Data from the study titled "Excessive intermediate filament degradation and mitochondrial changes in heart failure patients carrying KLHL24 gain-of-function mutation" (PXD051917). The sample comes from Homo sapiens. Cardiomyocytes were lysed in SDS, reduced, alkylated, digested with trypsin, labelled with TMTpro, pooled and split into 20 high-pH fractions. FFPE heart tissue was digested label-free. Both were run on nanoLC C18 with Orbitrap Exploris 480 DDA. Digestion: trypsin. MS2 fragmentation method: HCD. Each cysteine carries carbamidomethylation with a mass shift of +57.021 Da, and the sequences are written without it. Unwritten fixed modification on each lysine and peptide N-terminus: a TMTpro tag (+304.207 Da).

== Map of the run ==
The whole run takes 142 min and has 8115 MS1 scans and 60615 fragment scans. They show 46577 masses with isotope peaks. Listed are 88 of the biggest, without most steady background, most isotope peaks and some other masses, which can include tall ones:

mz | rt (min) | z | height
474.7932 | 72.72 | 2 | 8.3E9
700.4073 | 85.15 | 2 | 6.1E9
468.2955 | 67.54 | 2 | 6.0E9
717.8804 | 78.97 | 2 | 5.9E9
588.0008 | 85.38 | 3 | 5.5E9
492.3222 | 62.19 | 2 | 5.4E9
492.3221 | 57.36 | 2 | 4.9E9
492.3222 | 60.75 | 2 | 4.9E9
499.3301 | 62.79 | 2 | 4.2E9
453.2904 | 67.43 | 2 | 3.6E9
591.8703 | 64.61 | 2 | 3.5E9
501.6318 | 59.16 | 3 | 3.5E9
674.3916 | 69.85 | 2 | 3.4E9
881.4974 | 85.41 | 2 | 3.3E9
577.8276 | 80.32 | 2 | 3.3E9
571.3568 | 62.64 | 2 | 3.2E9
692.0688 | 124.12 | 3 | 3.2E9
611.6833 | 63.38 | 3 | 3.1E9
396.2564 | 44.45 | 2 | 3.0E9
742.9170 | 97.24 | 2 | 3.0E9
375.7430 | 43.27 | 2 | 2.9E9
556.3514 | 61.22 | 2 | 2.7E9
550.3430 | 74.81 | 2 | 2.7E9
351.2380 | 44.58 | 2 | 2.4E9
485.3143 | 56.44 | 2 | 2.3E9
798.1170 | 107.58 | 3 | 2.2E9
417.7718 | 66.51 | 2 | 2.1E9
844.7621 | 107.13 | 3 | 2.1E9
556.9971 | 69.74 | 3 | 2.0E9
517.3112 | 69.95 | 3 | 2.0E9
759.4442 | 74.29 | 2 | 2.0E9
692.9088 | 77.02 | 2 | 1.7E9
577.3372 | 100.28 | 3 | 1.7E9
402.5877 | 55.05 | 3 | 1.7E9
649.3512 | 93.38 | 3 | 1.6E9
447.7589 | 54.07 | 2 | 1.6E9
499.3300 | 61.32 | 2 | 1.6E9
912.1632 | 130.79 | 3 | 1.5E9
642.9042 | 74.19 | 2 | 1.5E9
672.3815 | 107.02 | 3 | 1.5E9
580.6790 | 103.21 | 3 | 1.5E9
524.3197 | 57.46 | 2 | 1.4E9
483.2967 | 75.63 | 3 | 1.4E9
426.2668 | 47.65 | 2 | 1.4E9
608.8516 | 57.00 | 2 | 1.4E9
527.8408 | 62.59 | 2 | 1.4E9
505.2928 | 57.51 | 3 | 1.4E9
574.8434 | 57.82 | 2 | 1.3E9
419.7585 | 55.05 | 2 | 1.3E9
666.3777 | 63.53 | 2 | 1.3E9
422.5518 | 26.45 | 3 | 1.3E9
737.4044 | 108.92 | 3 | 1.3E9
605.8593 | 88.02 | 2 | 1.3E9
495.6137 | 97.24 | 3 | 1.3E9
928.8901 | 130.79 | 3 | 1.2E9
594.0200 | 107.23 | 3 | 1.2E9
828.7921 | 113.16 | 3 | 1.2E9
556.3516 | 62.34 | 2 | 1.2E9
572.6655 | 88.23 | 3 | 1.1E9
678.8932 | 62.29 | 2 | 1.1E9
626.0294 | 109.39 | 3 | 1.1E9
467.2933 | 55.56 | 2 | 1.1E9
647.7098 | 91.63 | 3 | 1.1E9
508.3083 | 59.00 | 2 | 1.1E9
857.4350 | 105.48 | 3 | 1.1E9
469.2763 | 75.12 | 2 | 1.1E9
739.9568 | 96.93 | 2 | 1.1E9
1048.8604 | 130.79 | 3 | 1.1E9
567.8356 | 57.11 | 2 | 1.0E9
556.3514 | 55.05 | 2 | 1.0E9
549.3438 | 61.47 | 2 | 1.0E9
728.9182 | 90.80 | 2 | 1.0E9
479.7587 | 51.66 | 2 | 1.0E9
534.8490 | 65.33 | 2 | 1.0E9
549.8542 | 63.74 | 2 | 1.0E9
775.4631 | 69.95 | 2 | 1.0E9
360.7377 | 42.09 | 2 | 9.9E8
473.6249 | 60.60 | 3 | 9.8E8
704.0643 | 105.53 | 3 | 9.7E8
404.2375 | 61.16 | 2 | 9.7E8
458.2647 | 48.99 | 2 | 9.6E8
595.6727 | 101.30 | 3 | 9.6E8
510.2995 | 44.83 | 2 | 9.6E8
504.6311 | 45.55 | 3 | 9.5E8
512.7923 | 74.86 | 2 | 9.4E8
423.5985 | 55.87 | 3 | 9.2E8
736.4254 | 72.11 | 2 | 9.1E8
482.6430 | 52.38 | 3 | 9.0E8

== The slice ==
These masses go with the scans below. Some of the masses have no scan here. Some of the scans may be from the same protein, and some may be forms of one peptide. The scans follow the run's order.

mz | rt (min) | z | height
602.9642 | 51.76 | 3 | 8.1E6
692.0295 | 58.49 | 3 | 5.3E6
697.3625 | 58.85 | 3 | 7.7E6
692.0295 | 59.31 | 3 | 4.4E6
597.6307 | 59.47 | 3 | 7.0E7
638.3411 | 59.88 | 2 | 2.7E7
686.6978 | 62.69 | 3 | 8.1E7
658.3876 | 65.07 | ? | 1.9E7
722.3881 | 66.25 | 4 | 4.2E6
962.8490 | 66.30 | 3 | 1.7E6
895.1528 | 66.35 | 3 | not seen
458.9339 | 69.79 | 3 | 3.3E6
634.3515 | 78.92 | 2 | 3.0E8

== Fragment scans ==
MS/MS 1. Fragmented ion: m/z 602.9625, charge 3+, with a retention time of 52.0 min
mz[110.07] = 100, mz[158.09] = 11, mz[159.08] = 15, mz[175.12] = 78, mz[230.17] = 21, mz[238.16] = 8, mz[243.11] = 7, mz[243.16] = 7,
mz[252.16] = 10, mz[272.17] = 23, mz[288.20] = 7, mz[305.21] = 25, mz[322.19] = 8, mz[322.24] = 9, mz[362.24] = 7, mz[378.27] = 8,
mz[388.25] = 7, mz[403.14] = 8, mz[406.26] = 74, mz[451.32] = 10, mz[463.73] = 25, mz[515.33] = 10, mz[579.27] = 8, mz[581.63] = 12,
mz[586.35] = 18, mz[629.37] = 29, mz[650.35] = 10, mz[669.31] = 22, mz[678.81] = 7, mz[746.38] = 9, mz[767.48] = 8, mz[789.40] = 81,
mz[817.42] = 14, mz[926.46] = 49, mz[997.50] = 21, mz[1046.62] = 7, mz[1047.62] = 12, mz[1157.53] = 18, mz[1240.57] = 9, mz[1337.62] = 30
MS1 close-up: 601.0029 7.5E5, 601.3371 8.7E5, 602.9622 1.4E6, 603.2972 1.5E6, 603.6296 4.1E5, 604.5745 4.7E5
Candidates, best first:
  TPM[+15.9949]CAHCNQVIR	99%
Source protein: Isoform 6 of PDZ and LIM domain protein 5 (PDLIM5, Q96HC4-6) (or a close relative)
Annotated peaks:
mz[110.07] = 100 [H immonium], mz[158.09] = 11 [y1-NH3+], mz[159.08] = 15 [none], mz[175.12] = 78 [y1+], mz[230.17] = 21 [none], mz[238.16] = 8 [none], mz[243.11] = 7 [internal-NQ], mz[243.16] = 7 [none],
mz[252.16] = 10 [none], mz[272.17] = 23 [none], mz[288.20] = 7 [y2+], mz[305.21] = 25 [cleaved tag], mz[322.19] = 8 [none], mz[322.24] = 9 [none], mz[362.24] = 7 [none], mz[378.27] = 8 [a1+],
mz[388.25] = 7 [none], mz[403.14] = 8 [internal-CNQ], mz[406.26] = 74 [b1+], mz[451.32] = 10 [none], mz[463.73] = 25 [y7++], mz[515.33] = 10 [y4+], mz[579.27] = 8 [y9++], mz[581.63] = 12 [precursor-CH4SO+++],
mz[586.35] = 18 [b3-CH4SO+], mz[629.37] = 29 [y5+], mz[650.35] = 10 [b3+], mz[669.31] = 22 [none], mz[678.81] = 7 [none], mz[746.38] = 9 [b4-CH4SO+], mz[767.48] = 8 [none], mz[789.40] = 81 [y6+],
mz[817.42] = 14 [b5-CH4SO+], mz[926.46] = 49 [y7+], mz[997.50] = 21 [y8+], mz[1046.62] = 7 [none], mz[1047.62] = 12 [none], mz[1157.53] = 18 [y9+], mz[1240.57] = 9 [y10-CH4SO+], mz[1337.62] = 30 [y11-CH4SO+]

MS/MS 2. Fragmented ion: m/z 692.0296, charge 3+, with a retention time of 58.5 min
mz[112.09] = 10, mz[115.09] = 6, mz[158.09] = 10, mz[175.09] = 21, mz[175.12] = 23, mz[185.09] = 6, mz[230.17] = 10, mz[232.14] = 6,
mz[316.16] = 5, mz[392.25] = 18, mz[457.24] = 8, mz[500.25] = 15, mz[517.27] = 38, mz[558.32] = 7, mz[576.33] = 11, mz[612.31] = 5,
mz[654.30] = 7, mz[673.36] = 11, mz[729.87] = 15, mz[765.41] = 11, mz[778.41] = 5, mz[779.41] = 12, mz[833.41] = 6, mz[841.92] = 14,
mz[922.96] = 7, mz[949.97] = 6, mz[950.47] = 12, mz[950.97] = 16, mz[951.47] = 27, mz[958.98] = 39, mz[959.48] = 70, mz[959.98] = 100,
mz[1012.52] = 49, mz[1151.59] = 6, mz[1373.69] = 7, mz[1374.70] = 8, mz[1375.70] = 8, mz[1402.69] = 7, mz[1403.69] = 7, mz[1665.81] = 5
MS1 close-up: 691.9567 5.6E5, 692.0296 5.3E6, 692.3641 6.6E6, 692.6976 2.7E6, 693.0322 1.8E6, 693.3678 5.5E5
Candidates, best first:
  SPSW[+15.9949]QRPNQGVPSTGR	90%
Source protein: Isoform 6 of PDZ and LIM domain protein 5 (PDLIM5, Q96HC4-6) (or a close relative)
Annotated peaks:
mz[112.09] = 10 [R-NH3 immonium], mz[115.09] = 6 [none], mz[158.09] = 10 [y1-NH3+], mz[175.09] = 21 [none], mz[175.12] = 23 [y1+], mz[185.09] = 6 [internal-PS], mz[230.17] = 10 [none], mz[232.14] = 6 [y2+],
mz[316.16] = 5 [y3-NH3+], mz[392.25] = 18 [b1+], mz[457.24] = 8 [none], mz[500.25] = 15 [y5-NH3+], mz[517.27] = 38 [y5+], mz[558.32] = 7 [b3-H2O+], mz[576.33] = 11 [b3+], mz[612.31] = 5 [none],
mz[654.30] = 7 [none], mz[673.36] = 11 [y7+], mz[729.87] = 15 [b10++], mz[765.41] = 11 [none], mz[778.41] = 5 [b4+], mz[779.41] = 12 [b11++], mz[833.41] = 6 [y15-NH3++], mz[841.92] = 14 [y15++],
mz[922.96] = 7 [none], mz[949.97] = 6 [none], mz[950.47] = 12 [none], mz[950.97] = 16 [none], mz[951.47] = 27 [none], mz[958.98] = 39 [none], mz[959.48] = 70 [none], mz[959.98] = 100 [none],
mz[1012.52] = 49 [y10+], mz[1151.59] = 6 [y11-NH3+], mz[1373.69] = 7 [none], mz[1374.70] = 8 [none], mz[1375.70] = 8 [none], mz[1402.69] = 7 [none], mz[1403.69] = 7 [none], mz[1665.81] = 5 [y15-NH3+]

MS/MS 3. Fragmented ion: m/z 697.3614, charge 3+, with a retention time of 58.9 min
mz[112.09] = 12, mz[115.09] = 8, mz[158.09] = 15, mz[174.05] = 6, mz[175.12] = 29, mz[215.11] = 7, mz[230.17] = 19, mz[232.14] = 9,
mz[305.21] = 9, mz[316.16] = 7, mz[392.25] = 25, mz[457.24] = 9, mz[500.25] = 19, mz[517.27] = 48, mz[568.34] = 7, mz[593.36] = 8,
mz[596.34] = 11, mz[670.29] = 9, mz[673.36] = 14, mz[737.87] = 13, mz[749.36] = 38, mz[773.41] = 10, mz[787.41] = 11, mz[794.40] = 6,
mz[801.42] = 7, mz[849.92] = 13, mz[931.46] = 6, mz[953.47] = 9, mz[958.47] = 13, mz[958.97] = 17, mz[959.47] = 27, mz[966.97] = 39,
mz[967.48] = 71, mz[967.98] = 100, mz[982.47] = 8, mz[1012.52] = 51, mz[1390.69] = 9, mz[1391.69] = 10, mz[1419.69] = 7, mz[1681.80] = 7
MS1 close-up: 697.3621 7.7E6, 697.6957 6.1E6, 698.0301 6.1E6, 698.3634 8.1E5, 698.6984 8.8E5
Compared with scan 2, this peptide measures about 16.00 Da heavier. Recurring here: scan 2's b1+, y1+, y2+, y5+, y7+ and y10+. Moved by the same mass, divided by the ion's charge: scan 2's b4+ to 794.40, b10++ to 737.87, b11++ to 787.41, y15++ to 849.92.
Candidates, best first:
  SPSW[+31.9898]QRPNQGVPSTGR	85%
Source protein: Isoform 6 of PDZ and LIM domain protein 5 (PDLIM5, Q96HC4-6) (or a close relative)
Annotated peaks:
mz[112.09] = 12 [R-NH3 immonium], mz[115.09] = 8 [none], mz[158.09] = 15 [y1-NH3+], mz[174.05] = 6 [none], mz[175.12] = 29 [y1+], mz[215.11] = 7 [y2-NH3+], mz[230.17] = 19 [none], mz[232.14] = 9 [y2+],
mz[305.21] = 9 [cleaved tag], mz[316.16] = 7 [y3-NH3+], mz[392.25] = 25 [b1+], mz[457.24] = 9 [none], mz[500.25] = 19 [y5-NH3+], mz[517.27] = 48 [y5+], mz[568.34] = 7 [none], mz[593.36] = 8 [none],
mz[596.34] = 11 [none], mz[670.29] = 9 [none], mz[673.36] = 14 [y7+], mz[737.87] = 13 [b10++], mz[749.36] = 38 [y13-NH3++], mz[773.41] = 10 [none], mz[787.41] = 11 [b11++], mz[794.40] = 6 [b4+],
mz[801.42] = 7 [y8+], mz[849.92] = 13 [y15++], mz[931.46] = 6 [none], mz[953.47] = 9 [none], mz[958.47] = 13 [none], mz[958.97] = 17 [none], mz[959.47] = 27 [none], mz[966.97] = 39 [none],
mz[967.48] = 71 [none], mz[967.98] = 100 [none], mz[982.47] = 8 [none], mz[1012.52] = 51 [y10+], mz[1390.69] = 9 [none], mz[1391.69] = 10 [none], mz[1419.69] = 7 [none], mz[1681.80] = 7 [y15-NH3+]

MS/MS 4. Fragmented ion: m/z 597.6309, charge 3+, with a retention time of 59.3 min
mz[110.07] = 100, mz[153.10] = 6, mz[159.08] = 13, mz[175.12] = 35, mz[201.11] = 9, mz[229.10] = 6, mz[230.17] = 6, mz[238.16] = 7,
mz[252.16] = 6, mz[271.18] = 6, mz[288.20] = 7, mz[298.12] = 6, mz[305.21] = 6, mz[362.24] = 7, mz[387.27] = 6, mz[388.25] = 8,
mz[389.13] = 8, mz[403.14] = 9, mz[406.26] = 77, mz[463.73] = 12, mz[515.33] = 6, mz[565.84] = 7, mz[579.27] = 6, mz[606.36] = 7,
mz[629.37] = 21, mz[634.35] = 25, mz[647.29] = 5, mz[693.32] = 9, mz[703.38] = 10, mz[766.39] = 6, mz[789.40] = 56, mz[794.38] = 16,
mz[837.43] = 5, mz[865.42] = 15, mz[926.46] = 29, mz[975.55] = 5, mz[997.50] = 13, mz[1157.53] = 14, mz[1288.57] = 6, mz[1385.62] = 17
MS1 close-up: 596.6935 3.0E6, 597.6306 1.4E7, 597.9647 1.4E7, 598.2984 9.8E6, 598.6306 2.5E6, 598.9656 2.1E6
Against scan 1, this peptide measures about 15.99 Da lighter. The peaks in common include that scan's y4+, y5+, y6+, y7+, y7++, y8+, y9+ and y9++. Moved by the same mass: scan 1's b3+ to 634.35.
Candidates, best first:
  TPMCAHCNQVIR	99%
Source protein: Isoform 6 of PDZ and LIM domain protein 5 (PDLIM5, Q96HC4-6) (or a close relative)
Annotated peaks:
mz[110.07] = 100 [H immonium], mz[153.10] = 6 [none], mz[159.08] = 13 [none], mz[175.12] = 35 [y1+], mz[201.11] = 9 [internal-PM-CO], mz[229.10] = 6 [internal-PM], mz[230.17] = 6 [none], mz[238.16] = 7 [none],
mz[252.16] = 6 [none], mz[271.18] = 6 [y2-NH3+], mz[288.20] = 7 [y2+], mz[298.12] = 6 [none], mz[305.21] = 6 [cleaved tag], mz[362.24] = 7 [none], mz[387.27] = 6 [y3+], mz[388.25] = 8 [none],
mz[389.13] = 8 [internal-PMC], mz[403.14] = 9 [internal-CNQ], mz[406.26] = 77 [b1+], mz[463.73] = 12 [y7++], mz[515.33] = 6 [y4+], mz[565.84] = 7 [none], mz[579.27] = 6 [y9++], mz[606.36] = 7 [a3+],
mz[629.37] = 21 [y5+], mz[634.35] = 25 [b3+], mz[647.29] = 5 [none], mz[693.32] = 9 [y11++], mz[703.38] = 10 [none], mz[766.39] = 6 [a4+], mz[789.40] = 56 [y6+], mz[794.38] = 16 [b4+],
mz[837.43] = 5 [a5+], mz[865.42] = 15 [b5+], mz[926.46] = 29 [y7+], mz[975.55] = 5 [none], mz[997.50] = 13 [y8+], mz[1157.53] = 14 [y9+], mz[1288.57] = 6 [y10+], mz[1385.62] = 17 [y11+]

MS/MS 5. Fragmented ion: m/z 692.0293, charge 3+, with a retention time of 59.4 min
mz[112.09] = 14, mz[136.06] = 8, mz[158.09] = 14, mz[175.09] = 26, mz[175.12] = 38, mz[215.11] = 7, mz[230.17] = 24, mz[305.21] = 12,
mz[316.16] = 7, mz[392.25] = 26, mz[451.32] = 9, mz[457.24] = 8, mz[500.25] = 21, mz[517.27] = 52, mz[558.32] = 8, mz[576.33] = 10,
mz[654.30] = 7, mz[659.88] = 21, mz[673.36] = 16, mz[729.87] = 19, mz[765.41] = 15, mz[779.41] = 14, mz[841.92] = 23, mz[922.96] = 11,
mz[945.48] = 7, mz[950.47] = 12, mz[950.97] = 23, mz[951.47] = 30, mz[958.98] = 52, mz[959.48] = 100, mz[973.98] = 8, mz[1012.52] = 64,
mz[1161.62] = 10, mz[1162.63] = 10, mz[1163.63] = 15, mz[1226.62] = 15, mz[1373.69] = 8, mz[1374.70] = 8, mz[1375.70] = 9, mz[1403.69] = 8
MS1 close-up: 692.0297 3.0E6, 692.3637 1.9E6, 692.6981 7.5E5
Candidates, best first:
  SPSW[+15.9949]QRPNQGVPSTGR	40%
Source protein: Isoform 6 of PDZ and LIM domain protein 5 (PDLIM5, Q96HC4-6) (or a close relative), if the peptide is right
Annotated peaks:
mz[112.09] = 14 [R-NH3 immonium], mz[136.06] = 8 [none], mz[158.09] = 14 [y1-NH3+], mz[175.09] = 26 [none], mz[175.12] = 38 [y1+], mz[215.11] = 7 [y2-NH3+], mz[230.17] = 24 [none], mz[305.21] = 12 [cleaved tag],
mz[316.16] = 7 [y3-NH3+], mz[392.25] = 26 [b1+], mz[451.32] = 9 [none], mz[457.24] = 8 [none], mz[500.25] = 21 [y5-NH3+], mz[517.27] = 52 [y5+], mz[558.32] = 8 [b3-H2O+], mz[576.33] = 10 [b3+],
mz[654.30] = 7 [none], mz[659.88] = 21 [none], mz[673.36] = 16 [y7+], mz[729.87] = 19 [b10++], mz[765.41] = 15 [none], mz[779.41] = 14 [b11++], mz[841.92] = 23 [y15++], mz[922.96] = 11 [none],
mz[945.48] = 7 [none], mz[950.47] = 12 [none], mz[950.97] = 23 [none], mz[951.47] = 30 [none], mz[958.98] = 52 [none], mz[959.48] = 100 [none], mz[973.98] = 8 [none], mz[1012.52] = 64 [y10+],
mz[1161.62] = 10 [none], mz[1162.63] = 10 [none], mz[1163.63] = 15 [none], mz[1226.62] = 15 [none], mz[1373.69] = 8 [none], mz[1374.70] = 8 [none], mz[1375.70] = 9 [none], mz[1403.69] = 8 [none]

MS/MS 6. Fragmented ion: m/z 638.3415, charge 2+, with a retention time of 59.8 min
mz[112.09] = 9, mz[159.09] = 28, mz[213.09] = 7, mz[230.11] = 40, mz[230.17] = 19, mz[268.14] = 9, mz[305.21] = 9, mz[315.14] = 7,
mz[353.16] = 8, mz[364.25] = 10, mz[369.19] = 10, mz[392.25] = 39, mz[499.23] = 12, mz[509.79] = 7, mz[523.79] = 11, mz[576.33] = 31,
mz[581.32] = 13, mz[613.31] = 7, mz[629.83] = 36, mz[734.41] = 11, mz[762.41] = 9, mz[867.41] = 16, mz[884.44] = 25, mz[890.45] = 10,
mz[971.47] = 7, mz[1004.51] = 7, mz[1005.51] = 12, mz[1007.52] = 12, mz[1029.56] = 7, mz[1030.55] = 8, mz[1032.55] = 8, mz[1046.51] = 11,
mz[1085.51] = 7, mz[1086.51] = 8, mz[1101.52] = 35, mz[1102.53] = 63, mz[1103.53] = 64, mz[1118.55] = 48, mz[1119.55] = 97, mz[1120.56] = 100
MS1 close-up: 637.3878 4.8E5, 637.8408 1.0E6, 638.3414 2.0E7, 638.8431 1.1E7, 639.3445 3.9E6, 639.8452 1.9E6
Candidates, best first:
  SPSWQRPN	95%
Source protein: Isoform 6 of PDZ and LIM domain protein 5 (PDLIM5, Q96HC4-6) (or a close relative)
Annotated peaks:
mz[112.09] = 9 [R-NH3 immonium], mz[159.09] = 28 [W immonium], mz[213.09] = 7 [y2-NH3+], mz[230.11] = 40 [y2+], mz[230.17] = 19 [none], mz[268.14] = 9 [none], mz[305.21] = 9 [cleaved tag], mz[315.14] = 7 [none],
mz[353.16] = 8 [none], mz[364.25] = 10 [a1+], mz[369.19] = 10 [y3-NH3+], mz[392.25] = 39 [b1+], mz[499.23] = 12 [internal-PSWQ], mz[509.79] = 7 [none], mz[523.79] = 11 [b6++], mz[576.33] = 31 [b3+],
mz[581.32] = 13 [none], mz[613.31] = 7 [none], mz[629.83] = 36 [precursor-NH3++], mz[734.41] = 11 [a4+], mz[762.41] = 9 [b4+], mz[867.41] = 16 [y7-NH3+], mz[884.44] = 25 [y7+], mz[890.45] = 10 [none],
mz[971.47] = 7 [none], mz[1004.51] = 7 [none], mz[1005.51] = 12 [none], mz[1007.52] = 12 [none], mz[1029.56] = 7 [none], mz[1030.55] = 8 [none], mz[1032.55] = 8 [none], mz[1046.51] = 11 [none],
mz[1085.51] = 7 [none], mz[1086.51] = 8 [none], mz[1101.52] = 35 [none], mz[1102.53] = 63 [none], mz[1103.53] = 64 [none], mz[1118.55] = 48 [none], mz[1119.55] = 97 [none], mz[1120.56] = 100 [none]

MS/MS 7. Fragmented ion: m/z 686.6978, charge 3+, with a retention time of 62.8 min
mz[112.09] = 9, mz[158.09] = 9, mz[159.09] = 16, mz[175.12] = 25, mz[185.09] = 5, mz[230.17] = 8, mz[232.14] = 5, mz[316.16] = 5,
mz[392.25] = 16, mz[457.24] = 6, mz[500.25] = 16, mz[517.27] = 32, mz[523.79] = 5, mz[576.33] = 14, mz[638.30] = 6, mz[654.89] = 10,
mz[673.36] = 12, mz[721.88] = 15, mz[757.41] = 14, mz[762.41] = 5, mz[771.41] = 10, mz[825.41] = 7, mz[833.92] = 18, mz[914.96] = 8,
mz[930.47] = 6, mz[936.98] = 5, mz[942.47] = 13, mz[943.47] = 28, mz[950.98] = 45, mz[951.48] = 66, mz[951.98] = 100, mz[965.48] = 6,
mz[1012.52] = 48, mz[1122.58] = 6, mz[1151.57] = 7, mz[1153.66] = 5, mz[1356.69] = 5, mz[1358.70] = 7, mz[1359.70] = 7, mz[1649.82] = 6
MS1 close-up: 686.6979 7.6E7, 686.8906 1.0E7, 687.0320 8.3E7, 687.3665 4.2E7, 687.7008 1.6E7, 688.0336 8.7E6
Relative to scan 2, the neutral mass is about 16.00 Da lighter. The peaks in common include scan 2's b1+, b3+, y1+, y2+, y5+, y7+ and y10+. Shifted by that mass, divided by the ion's charge: that scan's b4+ to 762.41, b10++ to 721.88, b11++ to 771.41, y15++ to 833.92.
Candidates, best first:
  SPSWQRPNQGVPSTGR	99%
Source protein: Isoform 6 of PDZ and LIM domain protein 5 (PDLIM5, Q96HC4-6) (or a close relative)
Annotated peaks:
mz[112.09] = 9 [R-NH3 immonium], mz[158.09] = 9 [y1-NH3+], mz[159.09] = 16 [W immonium], mz[175.12] = 25 [y1+], mz[185.09] = 5 [internal-PS], mz[230.17] = 8 [none], mz[232.14] = 5 [y2+], mz[316.16] = 5 [y3-NH3+],
mz[392.25] = 16 [b1+], mz[457.24] = 6 [none], mz[500.25] = 16 [y5-NH3+], mz[517.27] = 32 [y5+], mz[523.79] = 5 [b6++], mz[576.33] = 14 [b3+], mz[638.30] = 6 [none], mz[654.89] = 10 [none],
mz[673.36] = 12 [y7+], mz[721.88] = 15 [b10++], mz[757.41] = 14 [none], mz[762.41] = 5 [b4+], mz[771.41] = 10 [b11++], mz[825.41] = 7 [y15-NH3++], mz[833.92] = 18 [y15++], mz[914.96] = 8 [none],
mz[930.47] = 6 [none], mz[936.98] = 5 [none], mz[942.47] = 13 [none], mz[943.47] = 28 [none], mz[950.98] = 45 [none], mz[951.48] = 66 [none], mz[951.98] = 100 [none], mz[965.48] = 6 [none],
mz[1012.52] = 48 [y10+], mz[1122.58] = 6 [none], mz[1151.57] = 7 [none], mz[1153.66] = 5 [none], mz[1356.69] = 5 [none], mz[1358.70] = 7 [none], mz[1359.70] = 7 [none], mz[1649.82] = 6 [y15-NH3+]

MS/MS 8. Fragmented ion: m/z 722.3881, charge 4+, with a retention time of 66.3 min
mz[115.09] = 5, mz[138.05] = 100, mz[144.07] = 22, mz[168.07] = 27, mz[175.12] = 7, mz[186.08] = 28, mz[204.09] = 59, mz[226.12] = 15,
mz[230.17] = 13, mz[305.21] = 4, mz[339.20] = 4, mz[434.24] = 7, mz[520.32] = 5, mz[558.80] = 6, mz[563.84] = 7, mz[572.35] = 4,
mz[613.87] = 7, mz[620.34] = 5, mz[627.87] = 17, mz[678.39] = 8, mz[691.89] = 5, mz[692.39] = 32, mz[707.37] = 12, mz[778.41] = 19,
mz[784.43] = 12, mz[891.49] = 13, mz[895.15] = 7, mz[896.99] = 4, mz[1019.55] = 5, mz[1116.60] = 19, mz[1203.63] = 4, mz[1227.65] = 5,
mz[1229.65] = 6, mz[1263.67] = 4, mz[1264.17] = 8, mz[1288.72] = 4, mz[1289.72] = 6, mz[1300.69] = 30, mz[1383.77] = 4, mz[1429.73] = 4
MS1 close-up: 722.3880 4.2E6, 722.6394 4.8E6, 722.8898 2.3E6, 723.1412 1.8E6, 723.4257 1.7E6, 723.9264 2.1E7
Candidates, best first:
  KTSNSQEPSPQLASSVASTR + O-linked sugar of composition HexNAc1 (+203.079 Da) (site open)	90%
Source protein: Isoform 6 of PDZ and LIM domain protein 5 (PDLIM5, Q96HC4-6)
Annotated peaks:
mz[115.09] = 5 [none], mz[138.05] = 100 [HexNAc fragment oxonium], mz[144.07] = 22 [HexNAc fragment oxonium], mz[168.07] = 27 [HexNAc-2H2O oxonium], mz[175.12] = 7 [y1+], mz[186.08] = 28 [HexNAc-H2O oxonium], mz[204.09] = 59 [HexNAc oxonium], mz[226.12] = 15 [internal-PQ],
mz[230.17] = 13 [none], mz[305.21] = 4 [cleaved tag], mz[339.20] = 4 [internal-PQL], mz[434.24] = 7 [y4+], mz[520.32] = 5 [b4++], mz[558.80] = 6 [y11++], mz[563.84] = 7 [b5++], mz[572.35] = 4 [none],
mz[613.87] = 7 [none], mz[620.34] = 5 [y6+], mz[627.87] = 17 [b6++], mz[678.39] = 8 [none], mz[691.89] = 5 [none], mz[692.39] = 32 [b7++], mz[707.37] = 12 [y7+], mz[778.41] = 19 [y8+],
mz[784.43] = 12 [b9++], mz[891.49] = 13 [y9+], mz[895.15] = 7 [Y0+++], mz[896.99] = 4 [b11++], mz[1019.55] = 5 [y10+], mz[1116.60] = 19 [y11+], mz[1203.63] = 4 [y12+], mz[1227.65] = 5 [none],
mz[1229.65] = 6 [none], mz[1263.67] = 4 [none], mz[1264.17] = 8 [none], mz[1288.72] = 4 [none], mz[1289.72] = 6 [none], mz[1300.69] = 30 [y13+], mz[1383.77] = 4 [b7+], mz[1429.73] = 4 [y14+]

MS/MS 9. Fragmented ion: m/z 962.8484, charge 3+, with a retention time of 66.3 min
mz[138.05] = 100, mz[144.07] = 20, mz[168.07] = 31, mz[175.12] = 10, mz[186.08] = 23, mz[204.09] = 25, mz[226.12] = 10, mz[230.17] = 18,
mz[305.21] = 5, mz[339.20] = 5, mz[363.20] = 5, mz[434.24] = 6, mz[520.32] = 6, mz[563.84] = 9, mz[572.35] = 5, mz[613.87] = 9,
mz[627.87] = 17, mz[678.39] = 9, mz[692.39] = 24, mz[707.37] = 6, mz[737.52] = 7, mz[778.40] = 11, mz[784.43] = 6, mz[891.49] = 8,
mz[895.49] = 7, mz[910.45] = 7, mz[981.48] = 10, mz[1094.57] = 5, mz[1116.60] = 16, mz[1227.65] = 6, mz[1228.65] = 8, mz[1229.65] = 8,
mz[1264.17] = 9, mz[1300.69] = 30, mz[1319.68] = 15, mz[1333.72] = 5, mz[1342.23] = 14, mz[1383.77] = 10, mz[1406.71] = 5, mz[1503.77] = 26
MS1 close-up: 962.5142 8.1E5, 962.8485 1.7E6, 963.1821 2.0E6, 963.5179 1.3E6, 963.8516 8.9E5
Candidates, best first:
  KTSNSQEPSPQLASSVASTR, carrying O-linked sugar of composition HexNAc1 (+203.079 Da) at an undetermined site	90%
Source protein: Isoform 6 of PDZ and LIM domain protein 5 (PDLIM5, Q96HC4-6)
Annotated peaks:
mz[138.05] = 100 [HexNAc fragment oxonium], mz[144.07] = 20 [HexNAc fragment oxonium], mz[168.07] = 31 [HexNAc-2H2O oxonium], mz[175.12] = 10 [y1+], mz[186.08] = 23 [HexNAc-H2O oxonium], mz[204.09] = 25 [HexNAc oxonium], mz[226.12] = 10 [internal-PQ], mz[230.17] = 18 [none],
mz[305.21] = 5 [cleaved tag], mz[339.20] = 5 [internal-PQL], mz[363.20] = 5 [y3+], mz[434.24] = 6 [y4+], mz[520.32] = 6 [b4++], mz[563.84] = 9 [b5++], mz[572.35] = 5 [none], mz[613.87] = 9 [none],
mz[627.87] = 17 [b6++], mz[678.39] = 9 [none], mz[692.39] = 24 [b7++], mz[707.37] = 6 [y7+], mz[737.52] = 7 [b1+], mz[778.40] = 11 [y8+], mz[784.43] = 6 [b9++], mz[891.49] = 8 [y9+],
mz[895.49] = 7 [none], mz[910.45] = 7 [none], mz[981.48] = 10 [none], mz[1094.57] = 5 [none], mz[1116.60] = 16 [y11+], mz[1227.65] = 6 [none], mz[1228.65] = 8 [none], mz[1229.65] = 8 [none],
mz[1264.17] = 9 [none], mz[1300.69] = 30 [y13+], mz[1319.68] = 15 [none], mz[1333.72] = 5 [none], mz[1342.23] = 14 [Y0++], mz[1383.77] = 10 [b7+], mz[1406.71] = 5 [none], mz[1503.77] = 26 [none]

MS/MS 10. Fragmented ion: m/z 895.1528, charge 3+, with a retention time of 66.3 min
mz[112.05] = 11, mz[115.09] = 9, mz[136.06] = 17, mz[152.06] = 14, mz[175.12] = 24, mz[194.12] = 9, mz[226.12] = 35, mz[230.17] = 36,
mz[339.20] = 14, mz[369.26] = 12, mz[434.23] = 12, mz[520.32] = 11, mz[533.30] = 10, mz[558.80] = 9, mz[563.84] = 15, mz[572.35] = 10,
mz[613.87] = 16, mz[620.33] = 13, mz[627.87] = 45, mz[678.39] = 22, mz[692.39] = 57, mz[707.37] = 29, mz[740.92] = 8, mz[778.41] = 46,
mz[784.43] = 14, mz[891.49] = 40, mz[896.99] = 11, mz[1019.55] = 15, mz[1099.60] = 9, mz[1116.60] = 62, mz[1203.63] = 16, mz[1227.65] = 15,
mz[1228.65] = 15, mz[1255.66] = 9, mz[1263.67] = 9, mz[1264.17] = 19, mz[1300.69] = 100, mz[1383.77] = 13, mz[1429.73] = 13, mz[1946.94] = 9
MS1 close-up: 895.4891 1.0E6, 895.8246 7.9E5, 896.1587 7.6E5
Candidates, best first:
  KTSNSQEPSPQLASSVASTR	99%
Source protein: Isoform 6 of PDZ and LIM domain protein 5 (PDLIM5, Q96HC4-6)
Annotated peaks:
mz[112.05] = 11 [none], mz[115.09] = 9 [none], mz[136.06] = 17 [none], mz[152.06] = 14 [none], mz[175.12] = 24 [y1+], mz[194.12] = 9 [none], mz[226.12] = 35 [internal-PQ], mz[230.17] = 36 [none],
mz[339.20] = 14 [internal-PQL], mz[369.26] = 12 [b1++], mz[434.23] = 12 [y4+], mz[520.32] = 11 [b4++], mz[533.30] = 10 [y5+], mz[558.80] = 9 [y11++], mz[563.84] = 15 [b5++], mz[572.35] = 10 [none],
mz[613.87] = 16 [none], mz[620.33] = 13 [y6+], mz[627.87] = 45 [b6++], mz[678.39] = 22 [none], mz[692.39] = 57 [b7++], mz[707.37] = 29 [y7+], mz[740.92] = 8 [b8++], mz[778.41] = 46 [y8+],
mz[784.43] = 14 [b9++], mz[891.49] = 40 [y9+], mz[896.99] = 11 [b11++], mz[1019.55] = 15 [y10+], mz[1099.60] = 9 [none], mz[1116.60] = 62 [y11+], mz[1203.63] = 16 [y12+], mz[1227.65] = 15 [none],
mz[1228.65] = 15 [none], mz[1255.66] = 9 [none], mz[1263.67] = 9 [none], mz[1264.17] = 19 [none], mz[1300.69] = 100 [y13+], mz[1383.77] = 13 [b7+], mz[1429.73] = 13 [y14+], mz[1946.94] = 9 [y19+]

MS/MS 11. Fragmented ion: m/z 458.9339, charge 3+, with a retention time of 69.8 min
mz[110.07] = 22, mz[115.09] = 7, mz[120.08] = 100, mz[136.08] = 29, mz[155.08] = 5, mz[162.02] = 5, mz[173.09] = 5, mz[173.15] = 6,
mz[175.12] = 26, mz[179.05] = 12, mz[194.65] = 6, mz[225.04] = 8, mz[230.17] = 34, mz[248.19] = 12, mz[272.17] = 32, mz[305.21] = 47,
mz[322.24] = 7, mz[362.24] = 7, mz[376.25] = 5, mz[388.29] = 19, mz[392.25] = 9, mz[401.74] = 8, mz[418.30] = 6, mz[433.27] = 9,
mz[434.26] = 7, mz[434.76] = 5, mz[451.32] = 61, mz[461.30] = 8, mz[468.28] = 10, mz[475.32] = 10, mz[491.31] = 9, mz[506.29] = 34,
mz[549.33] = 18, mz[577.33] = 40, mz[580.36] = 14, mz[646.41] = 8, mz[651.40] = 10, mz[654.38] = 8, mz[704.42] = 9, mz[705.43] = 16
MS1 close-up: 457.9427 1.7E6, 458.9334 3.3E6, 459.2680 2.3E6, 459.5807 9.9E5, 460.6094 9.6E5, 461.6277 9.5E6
Candidates, best first:
  SNAFAEK	99%
Source protein: Lysocardiolipin acyltransferase 1 (LCLAT1, Q6UWP7)
Annotated peaks:
mz[110.07] = 22 [none], mz[115.09] = 7 [none], mz[120.08] = 100 [F immonium], mz[136.08] = 29 [none], mz[155.08] = 5 [none], mz[162.02] = 5 [none], mz[173.09] = 5 [none], mz[173.15] = 6 [none],
mz[175.12] = 26 [none], mz[179.05] = 12 [none], mz[194.65] = 6 [none], mz[225.04] = 8 [none], mz[230.17] = 34 [none], mz[248.19] = 12 [none], mz[272.17] = 32 [none], mz[305.21] = 47 [cleaved tag],
mz[322.24] = 7 [none], mz[362.24] = 7 [none], mz[376.25] = 5 [none], mz[388.29] = 19 [none], mz[392.25] = 9 [b1+], mz[401.74] = 8 [none], mz[418.30] = 6 [none], mz[433.27] = 9 [none],
mz[434.26] = 7 [none], mz[434.76] = 5 [none], mz[451.32] = 61 [y1+], mz[461.30] = 8 [none], mz[468.28] = 10 [none], mz[475.32] = 10 [none], mz[491.31] = 9 [none], mz[506.29] = 34 [b2+],
mz[549.33] = 18 [a3+], mz[577.33] = 40 [b3+], mz[580.36] = 14 [y2+], mz[646.41] = 8 [none], mz[651.40] = 10 [y3+], mz[654.38] = 8 [none], mz[704.42] = 9 [none], mz[705.43] = 16 [none]

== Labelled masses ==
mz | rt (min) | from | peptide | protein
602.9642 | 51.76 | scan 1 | TPM[+15.9949]CAHCNQVIR | PDLIM5 (or a close relative)
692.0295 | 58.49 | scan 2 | SPSW[+15.9949]QRPNQGVPSTGR | PDLIM5 (or a close relative)
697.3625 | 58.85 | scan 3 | SPSW[+31.9898]QRPNQGVPSTGR | PDLIM5 (or a close relative)
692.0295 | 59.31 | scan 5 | SPSW[+15.9949]QRPNQGVPSTGR (only a guess) | PDLIM5 (or a close relative), if the peptide is right
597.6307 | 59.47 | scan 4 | TPMCAHCNQVIR | PDLIM5 (or a close relative)
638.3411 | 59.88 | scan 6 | SPSWQRPN | PDLIM5 (or a close relative)
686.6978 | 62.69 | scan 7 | SPSWQRPNQGVPSTGR | PDLIM5 (or a close relative)
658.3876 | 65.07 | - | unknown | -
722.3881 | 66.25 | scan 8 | KTSNSQEPSPQLASSVASTR plus O-linked sugar of composition HexNAc1 (+203.079 Da), site not determined | PDLIM5
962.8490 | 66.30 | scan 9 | KTSNSQEPSPQLASSVASTR with O-linked sugar of composition HexNAc1 (+203.079 Da) (unlocalised) | PDLIM5
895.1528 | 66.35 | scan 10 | KTSNSQEPSPQLASSVASTR | PDLIM5
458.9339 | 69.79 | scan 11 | SNAFAEK | LCLAT1
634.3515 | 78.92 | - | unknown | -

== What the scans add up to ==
- Scans 1, 2, 3, 4, 6, 7, 8, 9 and 10: 4 peptides of Isoform 6 of PDZ and LIM domain protein 5 (PDLIM5, Q96HC4-6). These scans cover residues 334-353, 389-404 and 446-457 of its 625 residues. 3 of the peptides could also come from a close relative. Scan 5 may belong here too.